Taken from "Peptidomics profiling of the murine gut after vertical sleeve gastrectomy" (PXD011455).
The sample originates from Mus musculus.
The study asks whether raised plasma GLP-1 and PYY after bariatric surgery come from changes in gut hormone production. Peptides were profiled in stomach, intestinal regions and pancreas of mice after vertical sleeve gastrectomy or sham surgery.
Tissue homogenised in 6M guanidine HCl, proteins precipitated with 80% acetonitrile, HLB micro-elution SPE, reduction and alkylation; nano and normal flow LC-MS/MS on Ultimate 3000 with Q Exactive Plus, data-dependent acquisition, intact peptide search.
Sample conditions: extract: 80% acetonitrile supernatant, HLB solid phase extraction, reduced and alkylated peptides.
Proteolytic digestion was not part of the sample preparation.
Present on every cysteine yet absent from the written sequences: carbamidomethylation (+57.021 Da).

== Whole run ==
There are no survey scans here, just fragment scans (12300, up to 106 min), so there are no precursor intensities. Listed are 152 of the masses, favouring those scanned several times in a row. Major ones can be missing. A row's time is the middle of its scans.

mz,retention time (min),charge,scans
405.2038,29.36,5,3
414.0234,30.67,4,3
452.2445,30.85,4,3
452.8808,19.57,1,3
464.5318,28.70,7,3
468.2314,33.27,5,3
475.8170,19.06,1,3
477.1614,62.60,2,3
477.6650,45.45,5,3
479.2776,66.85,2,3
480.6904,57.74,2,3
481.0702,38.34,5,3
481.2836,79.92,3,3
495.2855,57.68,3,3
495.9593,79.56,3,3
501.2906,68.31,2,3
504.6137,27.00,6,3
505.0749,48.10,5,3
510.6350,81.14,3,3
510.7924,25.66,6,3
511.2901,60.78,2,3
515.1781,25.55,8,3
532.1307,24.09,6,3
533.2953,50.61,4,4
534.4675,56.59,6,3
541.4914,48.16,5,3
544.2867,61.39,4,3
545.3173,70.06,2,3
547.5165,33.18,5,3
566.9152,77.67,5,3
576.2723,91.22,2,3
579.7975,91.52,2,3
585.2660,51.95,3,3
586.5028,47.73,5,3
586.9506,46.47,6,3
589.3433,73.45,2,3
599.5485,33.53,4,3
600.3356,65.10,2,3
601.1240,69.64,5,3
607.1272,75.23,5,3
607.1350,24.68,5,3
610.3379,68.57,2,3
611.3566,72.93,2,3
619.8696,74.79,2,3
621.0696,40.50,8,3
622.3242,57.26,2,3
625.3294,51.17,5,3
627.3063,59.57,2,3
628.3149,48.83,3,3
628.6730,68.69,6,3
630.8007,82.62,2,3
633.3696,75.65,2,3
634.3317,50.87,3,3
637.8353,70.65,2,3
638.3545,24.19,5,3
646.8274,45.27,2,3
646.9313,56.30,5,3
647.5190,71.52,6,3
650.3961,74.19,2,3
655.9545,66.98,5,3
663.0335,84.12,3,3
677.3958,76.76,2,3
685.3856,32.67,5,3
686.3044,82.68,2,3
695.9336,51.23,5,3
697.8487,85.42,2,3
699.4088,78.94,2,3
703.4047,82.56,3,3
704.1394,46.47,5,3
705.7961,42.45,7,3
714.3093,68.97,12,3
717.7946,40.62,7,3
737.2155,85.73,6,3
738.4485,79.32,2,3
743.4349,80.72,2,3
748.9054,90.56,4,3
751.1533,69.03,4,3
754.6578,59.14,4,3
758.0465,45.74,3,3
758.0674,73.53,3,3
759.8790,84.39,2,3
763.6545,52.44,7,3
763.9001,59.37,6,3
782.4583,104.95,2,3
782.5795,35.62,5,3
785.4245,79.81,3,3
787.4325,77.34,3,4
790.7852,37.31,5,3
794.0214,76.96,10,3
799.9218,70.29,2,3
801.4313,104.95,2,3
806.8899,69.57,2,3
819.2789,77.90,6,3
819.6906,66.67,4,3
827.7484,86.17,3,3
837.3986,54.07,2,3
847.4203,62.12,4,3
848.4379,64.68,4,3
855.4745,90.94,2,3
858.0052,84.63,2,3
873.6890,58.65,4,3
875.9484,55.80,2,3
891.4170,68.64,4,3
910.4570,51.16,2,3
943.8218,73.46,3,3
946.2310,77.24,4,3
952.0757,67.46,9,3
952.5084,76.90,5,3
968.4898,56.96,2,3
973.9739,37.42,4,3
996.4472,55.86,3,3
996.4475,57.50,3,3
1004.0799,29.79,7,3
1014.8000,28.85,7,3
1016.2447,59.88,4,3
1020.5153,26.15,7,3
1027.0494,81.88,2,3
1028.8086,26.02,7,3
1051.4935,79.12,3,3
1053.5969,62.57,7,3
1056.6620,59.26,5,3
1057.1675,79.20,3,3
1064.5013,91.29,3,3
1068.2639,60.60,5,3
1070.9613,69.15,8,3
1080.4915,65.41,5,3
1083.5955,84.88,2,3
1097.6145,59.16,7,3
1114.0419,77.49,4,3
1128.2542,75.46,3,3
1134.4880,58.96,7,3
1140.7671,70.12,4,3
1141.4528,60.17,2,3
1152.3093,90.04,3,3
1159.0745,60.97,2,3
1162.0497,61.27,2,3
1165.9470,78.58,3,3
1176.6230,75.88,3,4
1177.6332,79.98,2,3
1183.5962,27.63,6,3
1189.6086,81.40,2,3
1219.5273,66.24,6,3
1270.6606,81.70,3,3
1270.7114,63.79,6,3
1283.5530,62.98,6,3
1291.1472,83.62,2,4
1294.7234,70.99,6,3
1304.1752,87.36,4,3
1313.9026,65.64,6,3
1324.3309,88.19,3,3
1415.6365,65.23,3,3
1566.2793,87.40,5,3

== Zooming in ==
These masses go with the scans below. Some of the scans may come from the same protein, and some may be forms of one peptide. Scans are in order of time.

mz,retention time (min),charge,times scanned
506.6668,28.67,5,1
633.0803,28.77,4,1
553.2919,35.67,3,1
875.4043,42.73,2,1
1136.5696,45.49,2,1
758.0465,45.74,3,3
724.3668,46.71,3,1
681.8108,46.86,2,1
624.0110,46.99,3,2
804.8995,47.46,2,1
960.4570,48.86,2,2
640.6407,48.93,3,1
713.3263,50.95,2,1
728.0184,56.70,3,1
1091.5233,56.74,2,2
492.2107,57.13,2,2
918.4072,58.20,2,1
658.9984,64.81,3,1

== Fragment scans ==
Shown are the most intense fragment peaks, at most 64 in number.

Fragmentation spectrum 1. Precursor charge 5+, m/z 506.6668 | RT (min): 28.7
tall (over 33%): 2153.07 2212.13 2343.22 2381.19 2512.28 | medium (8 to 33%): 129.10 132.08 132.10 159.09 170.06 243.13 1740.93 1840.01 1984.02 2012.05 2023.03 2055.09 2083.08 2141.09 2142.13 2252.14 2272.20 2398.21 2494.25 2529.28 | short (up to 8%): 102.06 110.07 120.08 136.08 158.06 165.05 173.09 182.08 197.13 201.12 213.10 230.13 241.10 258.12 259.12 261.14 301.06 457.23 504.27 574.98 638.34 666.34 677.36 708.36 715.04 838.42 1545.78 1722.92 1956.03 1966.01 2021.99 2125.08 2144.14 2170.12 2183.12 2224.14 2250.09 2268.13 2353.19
Candidate: WAELRAKESAQRPSHREHVEL
Confidence: probable
Other possibilities: -
Source protein: Carboxylesterase 1D (Ces1d, Q8VCT4)
Annotation:
y1	132.10
y2	261.14
y13	1545.78
y17^3+	677.36
y18^3+	715.04
y19	2272.20
y20	2343.22
b2	258.12
b18	2170.12
b20	2398.21
y2-H2O	243.13
y17-H2O	2012.05
b5-H2O	638.34
b18-NH3	2153.07
b19-NH3	2252.14
b20-NH3	2381.19
a2	230.13
imm(E)	102.06
imm(H)	110.07
imm(W)	159.09

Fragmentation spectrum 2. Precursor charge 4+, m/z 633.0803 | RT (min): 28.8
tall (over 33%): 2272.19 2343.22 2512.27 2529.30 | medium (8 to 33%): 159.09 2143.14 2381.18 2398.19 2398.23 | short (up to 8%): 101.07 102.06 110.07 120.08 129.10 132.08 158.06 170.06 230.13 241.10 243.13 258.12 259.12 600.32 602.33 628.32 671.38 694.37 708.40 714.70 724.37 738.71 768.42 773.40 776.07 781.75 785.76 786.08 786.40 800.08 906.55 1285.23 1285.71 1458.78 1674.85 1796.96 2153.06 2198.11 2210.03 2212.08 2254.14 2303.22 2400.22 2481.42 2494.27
The same neutral mass as scan 1, in a different charge state and at about the same time. The peaks in common include scan 1's b2, b20, y19 and y20.
Candidate: WAELRAKESAQRPSHREHVEL
Confidence: probable
Other possibilities: -
Source protein: Carboxylesterase 1D (Ces1d, Q8VCT4)
Annotation:
y11^2+	694.37
y12	1458.78
y13^2+	773.40
y14	1674.85
y18	2143.14
y19	2272.19
y20	2343.22
y20^3+	781.75
b2	258.12
b20	2398.19
b20^3+	800.08
y2-H2O	243.13
y19-H2O	2254.14
b18-NH3	2153.06
b20-NH3	2381.18
a2	230.13
precursor	2529.30
imm(Q)	101.07
imm(E)	102.06
imm(H)	110.07
imm(W)	159.09

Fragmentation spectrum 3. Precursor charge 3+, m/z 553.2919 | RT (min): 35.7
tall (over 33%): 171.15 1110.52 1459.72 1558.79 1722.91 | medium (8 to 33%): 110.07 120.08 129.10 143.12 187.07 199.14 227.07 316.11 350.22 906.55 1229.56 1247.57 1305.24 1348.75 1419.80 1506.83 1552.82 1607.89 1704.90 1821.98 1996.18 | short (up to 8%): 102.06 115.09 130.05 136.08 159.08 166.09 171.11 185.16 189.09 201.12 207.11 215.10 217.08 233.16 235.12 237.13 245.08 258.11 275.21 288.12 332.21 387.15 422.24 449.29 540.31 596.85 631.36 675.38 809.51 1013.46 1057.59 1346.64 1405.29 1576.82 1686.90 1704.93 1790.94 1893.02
Candidate: VVLVHPGGGSTSRASSF
Confidence: probable
Other possibilities: -
Source protein: Dolichyl-diphosphooligosaccharide--protein glycosyltransferase subunit 1 (Rpn1, Q91YQ5)
Annotation:
y1	166.09
y11	1013.46
y12	1110.52
y13	1247.57
y14	1346.64
y15	1459.72
y16	1558.79
b2	199.14
y13-H2O	1229.56
a2	171.15
AS internal	159.08
ST internal	189.09
HP internal	235.12
VH internal	237.13
LVH internal	350.22
VLVH internal	449.29
imm(H)	110.07
imm(F)	120.08

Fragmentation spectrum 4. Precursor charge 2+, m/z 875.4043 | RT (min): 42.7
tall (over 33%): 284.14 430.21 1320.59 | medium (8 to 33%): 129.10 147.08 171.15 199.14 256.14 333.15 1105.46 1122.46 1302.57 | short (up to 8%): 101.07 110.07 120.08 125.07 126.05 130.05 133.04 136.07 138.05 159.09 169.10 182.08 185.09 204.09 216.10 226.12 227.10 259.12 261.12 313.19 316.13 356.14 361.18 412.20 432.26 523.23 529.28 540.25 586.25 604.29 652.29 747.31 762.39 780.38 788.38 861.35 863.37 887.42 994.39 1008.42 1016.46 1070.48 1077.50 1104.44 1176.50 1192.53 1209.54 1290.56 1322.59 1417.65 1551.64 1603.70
Candidate: VVGGFNCEKNSQPWQ
Confidence: confident
Other possibilities: -
Source protein: Kallikrein 1-related peptidase b26 (Klk1b26, P36369) (or a close relative)
Annotation:
y1	147.08
y2	333.15
y3	430.21
y7	887.42
y8	1016.46
y9	1176.50
y10	1290.56
y13	1551.64
b2	199.14
b4	313.19
b8	863.37
b11	1192.53
b12	1320.59
b13	1417.65
y1-NH3	130.05
y2-NH3	316.13
y3-H2O	412.20
y4-H2O	540.25
b12-H2O	1302.57
b12-NH3^2+	652.29
a2	171.15
SQ internal	216.10
QP internal	226.12
PW-CO internal	256.14
PW internal	284.14
VGGF internal	361.18
imm(Q)	101.07
imm(F)	120.08
imm(C(cam))	133.04
imm(W)	159.09

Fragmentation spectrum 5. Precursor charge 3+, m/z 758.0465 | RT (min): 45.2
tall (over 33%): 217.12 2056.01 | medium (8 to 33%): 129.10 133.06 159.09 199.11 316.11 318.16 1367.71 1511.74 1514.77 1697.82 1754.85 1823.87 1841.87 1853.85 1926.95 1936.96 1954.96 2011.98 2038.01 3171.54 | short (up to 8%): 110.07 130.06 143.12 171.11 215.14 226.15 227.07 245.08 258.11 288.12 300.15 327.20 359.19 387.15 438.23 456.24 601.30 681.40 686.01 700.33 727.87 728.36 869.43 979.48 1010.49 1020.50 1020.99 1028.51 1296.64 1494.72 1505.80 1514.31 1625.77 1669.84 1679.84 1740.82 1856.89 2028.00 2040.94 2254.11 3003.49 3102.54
Candidate: PTKEPKPGSTCLASGWGSITPT
Confidence: probable
Other possibilities: -
Source protein: Kallikrein 1-related peptidase b26 (Klk1b26, P36369)
Annotation:
y2	217.12
y3	318.16
b2	199.11
b3	327.20
b4	456.24
b6	681.40
b14^2+	727.87
b15	1511.74
b16	1697.82
b17	1754.85
b18	1841.87
b19	1954.96
b20	2056.01
b20^2+	1028.51
y3-H2O	300.15
b4-H2O	438.23
b15-NH3	1494.72
b18-H2O	1823.87
b19-H2O	1936.96
b20-H2O	2038.01
a2	171.11
a16	1669.84
IT internal	215.14
PK internal	226.15
TKE internal	359.19
imm(W)	159.09

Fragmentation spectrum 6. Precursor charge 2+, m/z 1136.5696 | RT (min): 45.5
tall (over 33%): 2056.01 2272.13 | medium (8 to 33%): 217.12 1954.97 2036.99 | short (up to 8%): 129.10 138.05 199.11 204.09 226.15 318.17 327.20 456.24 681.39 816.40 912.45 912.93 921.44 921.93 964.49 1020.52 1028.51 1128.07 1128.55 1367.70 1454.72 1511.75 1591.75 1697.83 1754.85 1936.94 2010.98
The same neutral mass as scan 5, at another charge and at about the same time. Recurring here: scan 5's b15, b16, b17, b19, b20, b20^2+, y2 and y3.
Candidate: PTKEPKPGSTCLASGWGSITPT
Confidence: confident
Other possibilities: -
Source protein: Kallikrein 1-related peptidase b26 (Klk1b26, P36369)
Annotation:
y2	217.12
y3	318.17
y16	1591.75
b2	199.11
b3	327.20
b4	456.24
b6	681.39
b13	1367.70
b14	1454.72
b15	1511.75
b16	1697.83
b17	1754.85
b18^2+	921.44
b19	1954.97
b20	2056.01
b20^2+	1028.51
b18-NH3^2+	912.93
b19-H2O	1936.94
precursor	2272.13
PK internal	226.15

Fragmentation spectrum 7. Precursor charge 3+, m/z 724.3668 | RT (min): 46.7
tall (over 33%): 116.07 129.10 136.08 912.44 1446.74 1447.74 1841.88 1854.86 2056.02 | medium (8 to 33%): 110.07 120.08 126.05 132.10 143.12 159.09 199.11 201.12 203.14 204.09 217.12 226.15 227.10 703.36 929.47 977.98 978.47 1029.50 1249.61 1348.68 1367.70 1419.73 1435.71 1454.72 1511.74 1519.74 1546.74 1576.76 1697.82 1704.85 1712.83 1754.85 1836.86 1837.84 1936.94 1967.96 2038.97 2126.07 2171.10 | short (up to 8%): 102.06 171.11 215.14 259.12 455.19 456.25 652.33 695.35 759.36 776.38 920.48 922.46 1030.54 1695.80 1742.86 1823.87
Relative to scan 5, the neutral mass is about 101.04 Da lighter. The peaks in common include scan 5's b2, b4, b15, b16, b17, b18 and b20. Shifted by that mass, divided by the ion's charge: scan 5's b20^2+ to 977.98 (b19^2+ here).
Candidate: PTKEPKPGSTCLASGWGSITP
Confidence: confident
Other possibilities: -
Source protein: Kallikrein 1-related peptidase b26 (Klk1b26, P36369)
Annotation:
y1	116.07
y2	217.12
b2	199.11
b4	456.25
b13	1367.70
b14	1454.72
b15	1511.74
b16	1697.82
b17	1754.85
b18	1841.88
b19^2+	977.98
b20	2056.02
y19-NH3^2+	978.47
b18-H2O	1823.87
b18-H2O^2+	912.44
b19-H2O	1936.94
b20-NH3	2038.97
a2	171.11
imm(E)	102.06
imm(W)	159.09

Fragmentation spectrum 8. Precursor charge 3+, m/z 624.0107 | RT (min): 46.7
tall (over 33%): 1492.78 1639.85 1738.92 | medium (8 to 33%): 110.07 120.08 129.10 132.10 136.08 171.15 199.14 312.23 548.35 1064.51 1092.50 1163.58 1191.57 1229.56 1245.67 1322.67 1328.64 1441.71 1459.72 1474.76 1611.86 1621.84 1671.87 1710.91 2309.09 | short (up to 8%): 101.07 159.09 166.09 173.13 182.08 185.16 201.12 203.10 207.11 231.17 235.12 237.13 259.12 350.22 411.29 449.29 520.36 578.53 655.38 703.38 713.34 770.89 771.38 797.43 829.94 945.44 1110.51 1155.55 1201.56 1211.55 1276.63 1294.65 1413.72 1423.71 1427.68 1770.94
Relative to scan 3, this peptide measures about 212.16 Da heavier. The peaks in common include that scan's b2. Shifted by that mass: that scan's y12 to 1322.67 (y14 here), y13 to 1459.72 (y15 here), y15 to 1671.87 (y17 here), y16 to 1770.94 (y18 here).
Candidate: VVLVHPGGGSTSRASSFVL
Confidence: confident
Other possibilities: -
Source protein: Dolichyl-diphosphooligosaccharide--protein glycosyltransferase subunit 1 (Rpn1, Q91YQ5)
Annotation:
y1	132.10
y2	231.17
y14	1322.67
y15	1459.72
y17	1671.87
y18	1770.94
b2	199.14
b3	312.23
b4	411.29
b5	548.35
b15^2+	703.38
b16	1492.78
b17	1639.85
b18	1738.92
y15-H2O	1441.71
y16-H2O^2+	770.89
y16-NH3^2+	771.38
b16-H2O	1474.76
b17-H2O	1621.84
a2	171.15
a5	520.36
a17	1611.86
HP internal	235.12
VH internal	237.13
LVH internal	350.22
VLVH internal	449.29
imm(H)	110.07
imm(F)	120.08

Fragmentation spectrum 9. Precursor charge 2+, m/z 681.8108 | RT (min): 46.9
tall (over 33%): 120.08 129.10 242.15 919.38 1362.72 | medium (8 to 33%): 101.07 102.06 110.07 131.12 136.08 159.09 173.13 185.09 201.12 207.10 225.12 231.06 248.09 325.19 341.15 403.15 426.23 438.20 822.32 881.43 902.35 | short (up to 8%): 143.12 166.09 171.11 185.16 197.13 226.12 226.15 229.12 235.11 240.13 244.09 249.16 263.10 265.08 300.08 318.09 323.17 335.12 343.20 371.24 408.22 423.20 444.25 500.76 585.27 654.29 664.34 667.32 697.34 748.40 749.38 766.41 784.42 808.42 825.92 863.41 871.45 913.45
Candidate: LQTTPPGADFSND
Confidence: confident
Other possibilities: -
Source protein: Kallikrein 1-related peptidase b26 (Klk1b26, P36369)
Annotation:
y2	248.09
y3	335.12
y8	822.32
y9	919.38
b2	242.15
b3	343.20
b4	444.25
b8	766.41
b9	881.43
y2-NH3	231.06
y3-NH3	318.09
y9-NH3	902.35
b2-NH3	225.12
b3-H2O	325.19
b4-H2O	426.23
b8-H2O	748.40
b8-NH3	749.38
PGA internal	226.12
FS internal	235.11
GAD internal	244.09
DF internal	263.10
PPGA internal	323.17
PGAD internal	341.15
PPGAD internal	438.20
PPGADF internal	585.27
imm(Q)	101.07
imm(F)	120.08

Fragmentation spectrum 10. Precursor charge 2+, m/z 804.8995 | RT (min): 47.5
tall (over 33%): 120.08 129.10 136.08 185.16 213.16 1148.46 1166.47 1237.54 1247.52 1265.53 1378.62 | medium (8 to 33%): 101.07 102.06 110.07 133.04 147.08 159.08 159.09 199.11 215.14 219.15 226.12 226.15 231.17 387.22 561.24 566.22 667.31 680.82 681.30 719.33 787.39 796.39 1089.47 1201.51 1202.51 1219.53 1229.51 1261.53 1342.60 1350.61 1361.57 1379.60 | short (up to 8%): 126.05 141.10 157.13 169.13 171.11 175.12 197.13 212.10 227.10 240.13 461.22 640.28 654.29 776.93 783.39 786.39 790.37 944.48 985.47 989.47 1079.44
Candidate: ASSGSSGGKMDNSVLVL
Confidence: probable
Other possibilities: -
Source protein: Apoptosis-inducing factor 1, mitochondrial (Aifm1, Q9Z0X1)
Annotation:
y2	231.17
b2	159.08
b9	719.33
b12	1079.44
b13	1166.47
b14	1265.53
b15	1378.62
y2-H2O	213.16
b13-H2O	1148.46
b14-H2O	1247.52
b15-H2O^2+	680.82
b15-NH3^2+	681.30
a14	1237.54
precursor-NH3^2+	796.39

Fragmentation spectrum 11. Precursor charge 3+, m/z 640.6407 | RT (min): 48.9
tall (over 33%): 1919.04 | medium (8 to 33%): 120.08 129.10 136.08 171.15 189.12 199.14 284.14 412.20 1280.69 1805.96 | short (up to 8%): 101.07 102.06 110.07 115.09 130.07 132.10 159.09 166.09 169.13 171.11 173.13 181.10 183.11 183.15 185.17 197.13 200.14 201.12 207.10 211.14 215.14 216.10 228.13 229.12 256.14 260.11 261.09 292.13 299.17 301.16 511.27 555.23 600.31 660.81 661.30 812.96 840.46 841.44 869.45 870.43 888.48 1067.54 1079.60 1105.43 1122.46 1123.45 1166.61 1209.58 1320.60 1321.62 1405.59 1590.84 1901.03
Relative to scan 4, this peptide measures about 170.11 Da heavier. Recurring here: scan 4's b2 and b12. Moved by the same mass: that scan's y3 to 600.31 (y5 here).
Candidate: VVGGFNCEKNSQPWQVA
Confidence: possible
Other possibilities: -
Source protein: Kallikrein 1-related peptidase b26 (Klk1b26, P36369) (or a close relative), if the peptide is right
Annotation:
y2	189.12
y5	600.31
b2	199.14
b12	1320.60
b12^2+	660.81
y2-H2O	171.11
y3-H2O	299.17
a2	171.15
imm(Q)	101.07
imm(E)	102.06
imm(F)	120.08
imm(W)	159.09

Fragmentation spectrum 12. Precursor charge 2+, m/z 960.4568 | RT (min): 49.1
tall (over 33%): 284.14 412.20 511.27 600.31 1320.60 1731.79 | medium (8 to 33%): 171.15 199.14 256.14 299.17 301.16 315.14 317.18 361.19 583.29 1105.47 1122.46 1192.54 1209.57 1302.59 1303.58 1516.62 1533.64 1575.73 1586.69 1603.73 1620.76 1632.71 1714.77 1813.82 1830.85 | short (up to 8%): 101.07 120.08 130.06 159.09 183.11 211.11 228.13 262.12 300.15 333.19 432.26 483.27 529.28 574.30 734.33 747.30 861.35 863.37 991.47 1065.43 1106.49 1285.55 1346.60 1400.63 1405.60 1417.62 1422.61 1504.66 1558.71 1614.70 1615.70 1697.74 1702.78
Against scan 4, the neutral mass is about 170.11 Da heavier. The peaks in common include scan 4's b2, b8, b11 and b12. Moved by the same mass: scan 4's y1 to 317.18 (y3 here), y3 to 600.31 (y5 here), y9 to 1346.60 (y11 here).
Candidate: VVGGFNCEKNSQPWQVA
Confidence: confident
Other possibilities: -
Source protein: Kallikrein 1-related peptidase b26 (Klk1b26, P36369) (or a close relative)
Annotation:
y3	317.18
y5	600.31
y9^2+	529.28
y11	1346.60
b2	199.14
b6	574.30
b7	734.33
b8	863.37
b9	991.47
b11	1192.54
b12	1320.60
b14	1603.73
b15	1731.79
b16	1830.85
y3-H2O	299.17
y3-NH3	300.15
y5-NH3	583.29
b12-H2O	1302.59
b12-NH3	1303.58
b13-NH3	1400.63
b14-NH3	1586.69
b15-NH3	1714.77
b16-NH3	1813.82
a2	171.15
a14	1575.73
QV internal	228.13
PW-CO internal	256.14
FN internal	262.12
PW internal	284.14
WQ internal	315.14
VGGF internal	361.19
QPW internal	412.20
PWQV internal	511.27
imm(F)	120.08
imm(W)	159.09

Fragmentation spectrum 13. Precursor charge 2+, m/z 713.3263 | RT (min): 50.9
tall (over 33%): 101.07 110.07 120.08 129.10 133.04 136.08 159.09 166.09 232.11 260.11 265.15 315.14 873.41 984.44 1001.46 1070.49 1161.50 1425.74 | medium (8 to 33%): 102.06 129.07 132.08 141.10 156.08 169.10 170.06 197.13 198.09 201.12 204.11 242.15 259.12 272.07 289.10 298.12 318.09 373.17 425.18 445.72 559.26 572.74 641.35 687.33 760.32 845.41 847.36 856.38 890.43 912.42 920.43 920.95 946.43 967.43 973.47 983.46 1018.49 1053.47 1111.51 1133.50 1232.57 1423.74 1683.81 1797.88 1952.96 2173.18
Candidate: WQKSDDLQCVF
Confidence: confident
Other possibilities: -
Source protein: Kallikrein 1-related peptidase b26 (Klk1b26, P36369)
Annotation:
y1	166.09
y2	265.15
y3	425.18
y9	1111.51
b2	315.14
b6	760.32
b7	873.41
b8	1001.46
b9	1161.50
b2-NH3	298.12
b7-NH3	856.38
b8-H2O	983.46
b8-NH3	984.44
b9-NH3^2+	572.74
a8	973.47
a9	1133.50
SDD internal	318.09
imm(Q)	101.07
imm(F)	120.08
imm(C(cam))	133.04
imm(W)	159.09

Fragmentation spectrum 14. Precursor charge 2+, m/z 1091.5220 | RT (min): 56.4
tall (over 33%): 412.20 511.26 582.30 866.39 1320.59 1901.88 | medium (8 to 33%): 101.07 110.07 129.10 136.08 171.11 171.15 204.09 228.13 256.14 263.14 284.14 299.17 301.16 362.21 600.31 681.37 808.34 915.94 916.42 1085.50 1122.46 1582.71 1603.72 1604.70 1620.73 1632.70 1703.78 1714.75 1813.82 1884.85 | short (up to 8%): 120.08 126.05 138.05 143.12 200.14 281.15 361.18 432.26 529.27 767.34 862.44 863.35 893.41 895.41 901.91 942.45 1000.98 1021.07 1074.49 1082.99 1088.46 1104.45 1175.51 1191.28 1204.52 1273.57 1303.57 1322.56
Against scan 12, the neutral mass is about 262.13 Da heavier. The peaks in common include scan 12's b8, b12 and b14. Shifted by that mass: scan 12's y5 to 862.44 (y7 here).
Candidate: VVGGFNCEKNSQPWQVAVY
Confidence: probable
Other possibilities: -
Source protein: Kallikrein 1-related peptidase b26 (Klk1b26, P36369) (or a close relative)
Annotation:
y2	281.15
y7	862.44
b8	863.35
b12	1320.59
b14	1603.72
b15^2+	866.39
b16^2+	915.94
b17	1901.88
b18^2+	1000.98
y2-H2O	263.14
b10-NH3	1088.46
b11-NH3	1175.51
b12-NH3	1303.57
b15-NH3	1714.75
b16-NH3	1813.82
b17-NH3	1884.85
b17-H2O^2+	942.45
a2	171.15
precursor-NH3^2+	1082.99
QVA internal	299.17
VGGF internal	361.18
QPW internal	412.20
PWQV internal	511.26
PWQVA internal	582.30
imm(Q)	101.07
imm(F)	120.08
imm(Y)	136.08

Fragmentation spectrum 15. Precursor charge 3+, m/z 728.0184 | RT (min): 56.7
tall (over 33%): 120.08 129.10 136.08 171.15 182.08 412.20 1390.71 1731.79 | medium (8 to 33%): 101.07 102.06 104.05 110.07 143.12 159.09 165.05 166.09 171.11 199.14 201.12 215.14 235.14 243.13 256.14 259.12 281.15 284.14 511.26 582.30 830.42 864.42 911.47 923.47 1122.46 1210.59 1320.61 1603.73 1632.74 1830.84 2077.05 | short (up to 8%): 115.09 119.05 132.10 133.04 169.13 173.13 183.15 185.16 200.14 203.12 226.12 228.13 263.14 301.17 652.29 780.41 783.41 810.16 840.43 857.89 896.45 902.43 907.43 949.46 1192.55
The same neutral mass as scan 14, at another charge and at about the same time. Recurring here: scan 14's b12, b14 and y2.
Candidate: VVGGFNCEKNSQPWQVAVY
Confidence: probable
Other possibilities: -
Source protein: Kallikrein 1-related peptidase b26 (Klk1b26, P36369) (or a close relative)
Annotation:
y1	182.08
y2	281.15
b2	199.14
b12	1320.61
b14	1603.73
b15	1731.79
b16	1830.84
y2-H2O	263.14
b12-NH3^2+	652.29
b15-NH3^2+	857.89
a2	171.15
VA-CO internal	143.12
VA internal	171.11
QV-CO internal	200.14
QP internal	226.12
QV internal	228.13
PW-CO internal	256.14
PW internal	284.14
QPW internal	412.20
PWQV internal	511.26
PWQVA internal	582.30
imm(Q)	101.07
imm(E)	102.06
imm(F)	120.08
imm(C(cam))	133.04
imm(Y)	136.08
imm(W)	159.09

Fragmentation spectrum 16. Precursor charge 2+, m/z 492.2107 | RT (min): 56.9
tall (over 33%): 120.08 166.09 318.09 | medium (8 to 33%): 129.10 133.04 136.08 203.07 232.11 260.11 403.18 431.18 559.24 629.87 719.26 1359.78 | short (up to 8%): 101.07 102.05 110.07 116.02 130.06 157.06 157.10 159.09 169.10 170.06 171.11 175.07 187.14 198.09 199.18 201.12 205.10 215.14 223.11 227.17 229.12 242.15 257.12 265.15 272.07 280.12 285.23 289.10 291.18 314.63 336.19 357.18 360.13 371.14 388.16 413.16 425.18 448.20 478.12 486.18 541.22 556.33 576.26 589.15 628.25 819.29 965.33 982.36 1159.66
Against scan 13, this peptide measures about 442.23 Da lighter. Recurring here: scan 13's y1, y2 and y3. Shifted by that mass: that scan's b6 to 318.09 (b3 here), b7 to 431.18 (b4 here), b8 to 559.24 (b5 here), b9 to 719.26 (b6 here).
Candidate: SDDLQCVF
Confidence: probable
Other possibilities: -
Source protein: Kallikrein 1-related peptidase b26 (Klk1b26, P36369)
Annotation:
y1	166.09
y2	265.15
y3	425.18
b2	203.07
b3	318.09
b4	431.18
b5	559.24
b6	719.26
b4-H2O	413.16
b5-H2O	541.22
a2	175.07
a4	403.18
DL-CO internal	201.12
DL internal	229.12
CV-CO internal	232.11
LQ internal	242.15
CV internal	260.11
QC internal	289.10
DLQ internal	357.18
QCV internal	388.16
imm(Q)	101.07
imm(F)	120.08
imm(C(cam))	133.04

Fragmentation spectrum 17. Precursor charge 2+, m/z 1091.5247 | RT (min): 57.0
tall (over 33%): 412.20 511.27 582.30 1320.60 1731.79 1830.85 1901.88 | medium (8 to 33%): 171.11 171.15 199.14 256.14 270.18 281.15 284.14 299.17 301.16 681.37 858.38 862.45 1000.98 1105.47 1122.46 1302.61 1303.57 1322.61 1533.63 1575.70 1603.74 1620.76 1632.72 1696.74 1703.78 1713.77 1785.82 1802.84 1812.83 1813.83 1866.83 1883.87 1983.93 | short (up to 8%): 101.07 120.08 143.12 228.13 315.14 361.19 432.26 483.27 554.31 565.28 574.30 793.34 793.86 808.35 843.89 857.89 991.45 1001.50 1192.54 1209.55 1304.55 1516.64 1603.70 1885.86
Same neutral mass as scan 15, in a different charge state and at about the same time. Shared peaks include that scan's b2, b12, b14, b15, b16 and y2.
Candidate: VVGGFNCEKNSQPWQVAVY
Confidence: confident
Other possibilities: -
Source protein: Kallikrein 1-related peptidase b26 (Klk1b26, P36369) (or a close relative)
Annotation:
y2	281.15
y7	862.45
b2	199.14
b6	574.30
b11	1192.54
b12	1320.60
b14	1603.74
b15	1731.79
b16	1830.85
b17	1901.88
b18^2+	1000.98
b12-NH3	1303.57
b14-NH3^2+	793.86
b15-H2O	1713.77
b15-NH3^2+	857.89
b16-H2O	1812.83
b16-NH3	1813.83
b17-H2O	1883.87
a2	171.15
VA-CO internal	143.12
VA internal	171.11
QV internal	228.13
PW-CO internal	256.14
VAV internal	270.18
PW internal	284.14
QVA internal	299.17
WQ internal	315.14
VGGF internal	361.19
QPW internal	412.20
PWQV internal	511.27
PWQVA internal	582.30
PWQVAV internal	681.37
imm(Q)	101.07
imm(F)	120.08

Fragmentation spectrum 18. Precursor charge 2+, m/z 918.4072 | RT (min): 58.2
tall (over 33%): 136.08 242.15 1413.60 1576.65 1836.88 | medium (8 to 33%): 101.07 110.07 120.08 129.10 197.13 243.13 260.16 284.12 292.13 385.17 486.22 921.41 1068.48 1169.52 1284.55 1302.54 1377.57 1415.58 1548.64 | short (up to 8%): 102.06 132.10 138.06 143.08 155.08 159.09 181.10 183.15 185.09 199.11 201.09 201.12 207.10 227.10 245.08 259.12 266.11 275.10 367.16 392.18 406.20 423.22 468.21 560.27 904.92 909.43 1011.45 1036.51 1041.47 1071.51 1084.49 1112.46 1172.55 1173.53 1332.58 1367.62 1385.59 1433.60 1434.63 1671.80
Candidate: (+42.01)-ASTTTCTRFTDEYQL
Confidence: confident
Other possibilities: -
Source protein: Calcium/calmodulin-dependent protein kinase type II subunit delta (Camk2d, Q6PHZ2)
Annotation:
y1	132.10
y2	260.16
y3	423.22
y8	1071.51
y9	1172.55
y10	1332.58
b2	201.09
b8	921.41
b9	1068.48
b10	1169.52
b11	1284.55
b12	1413.60
b13	1576.65
y2-H2O	242.15
y2-NH3	243.13
y3-NH3	406.20
b3-H2O	284.12
b4-H2O	385.17
b5-H2O	486.22
a12	1385.59
DE internal	245.08
YQ internal	292.13
imm(Q)	101.07
imm(E)	102.06
imm(F)	120.08
imm(Y)	136.08

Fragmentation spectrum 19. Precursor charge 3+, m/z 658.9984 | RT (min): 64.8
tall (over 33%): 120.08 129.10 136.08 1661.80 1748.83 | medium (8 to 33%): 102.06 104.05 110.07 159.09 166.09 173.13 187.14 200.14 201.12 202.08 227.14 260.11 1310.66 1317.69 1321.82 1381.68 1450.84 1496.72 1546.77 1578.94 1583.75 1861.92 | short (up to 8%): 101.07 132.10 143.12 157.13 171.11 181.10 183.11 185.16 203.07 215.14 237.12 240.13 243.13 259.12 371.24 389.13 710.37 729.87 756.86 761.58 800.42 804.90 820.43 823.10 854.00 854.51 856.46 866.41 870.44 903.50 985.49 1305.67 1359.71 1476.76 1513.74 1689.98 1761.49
Candidate: (+42.01)-ALSDADVQKQIKHMMAF
Confidence: probable
Other possibilities: -
Source protein: V-type proton ATPase subunit E 1 (Atp6v1e1, P50518)
Annotation:
y1	166.09
y2	237.12
y13	1546.77
y14	1661.80
y15	1748.83
y16	1861.92
b2	227.14
b13	1476.76
y15-NH3^2+	866.41
SDAD internal	389.13
imm(Q)	101.07
imm(M)	104.05
imm(H)	110.07
imm(F)	120.08

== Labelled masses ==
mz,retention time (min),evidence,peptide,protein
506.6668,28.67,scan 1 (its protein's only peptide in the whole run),WAELRAKESAQRPSHREHVEL,Ces1d (rests on one peptide)
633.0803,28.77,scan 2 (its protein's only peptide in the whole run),WAELRAKESAQRPSHREHVEL,Ces1d (rests on one peptide)
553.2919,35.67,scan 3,VVLVHPGGGSTSRASSF,Rpn1
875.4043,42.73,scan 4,VVGGFNCEKNSQPWQ,Klk1b26 (or a close relative)
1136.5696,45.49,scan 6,PTKEPKPGSTCLASGWGSITPT,Klk1b26
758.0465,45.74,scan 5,PTKEPKPGSTCLASGWGSITPT,Klk1b26
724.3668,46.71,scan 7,PTKEPKPGSTCLASGWGSITP,Klk1b26
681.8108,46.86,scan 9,LQTTPPGADFSND,Klk1b26
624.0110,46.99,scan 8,VVLVHPGGGSTSRASSFVL,Rpn1
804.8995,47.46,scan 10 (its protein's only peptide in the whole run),ASSGSSGGKMDNSVLVL,Aifm1 (rests on one peptide)
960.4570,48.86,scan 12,VVGGFNCEKNSQPWQVA,Klk1b26 (or a close relative)
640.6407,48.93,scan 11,VVGGFNCEKNSQPWQVA (uncertain),"Klk1b26 (or a close relative), if the peptide is right"
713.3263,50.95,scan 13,WQKSDDLQCVF,Klk1b26
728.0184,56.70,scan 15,VVGGFNCEKNSQPWQVAVY,Klk1b26 (or a close relative)
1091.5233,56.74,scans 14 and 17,VVGGFNCEKNSQPWQVAVY,Klk1b26 (or a close relative)
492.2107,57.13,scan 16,SDDLQCVF,Klk1b26
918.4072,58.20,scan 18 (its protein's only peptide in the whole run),(+42.01)-ASTTTCTRFTDEYQL,Camk2d (rests on one peptide)
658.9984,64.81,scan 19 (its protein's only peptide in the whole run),(+42.01)-ALSDADVQKQIKHMMAF,Atp6v1e1 (rests on one peptide)

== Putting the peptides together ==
- Scans 3 and 8: 2 peptides of Dolichyl-diphosphooligosaccharide--protein glycosyltransferase subunit 1 (Rpn1, Q91YQ5). These scans cover residues 54-72 of its 608 residues.
- Scans 4, 5, 6, 7, 9, 12, 13, 14, 15, 16 and 17: 8 peptides of Kallikrein 1-related peptidase b26 (Klk1b26, P36369). These scans cover residues 25-43, 108-120, 142-163 and 165-175 of its 261 residues. 3 of the peptides could also come from a close relative. Scan 11 may belong here too.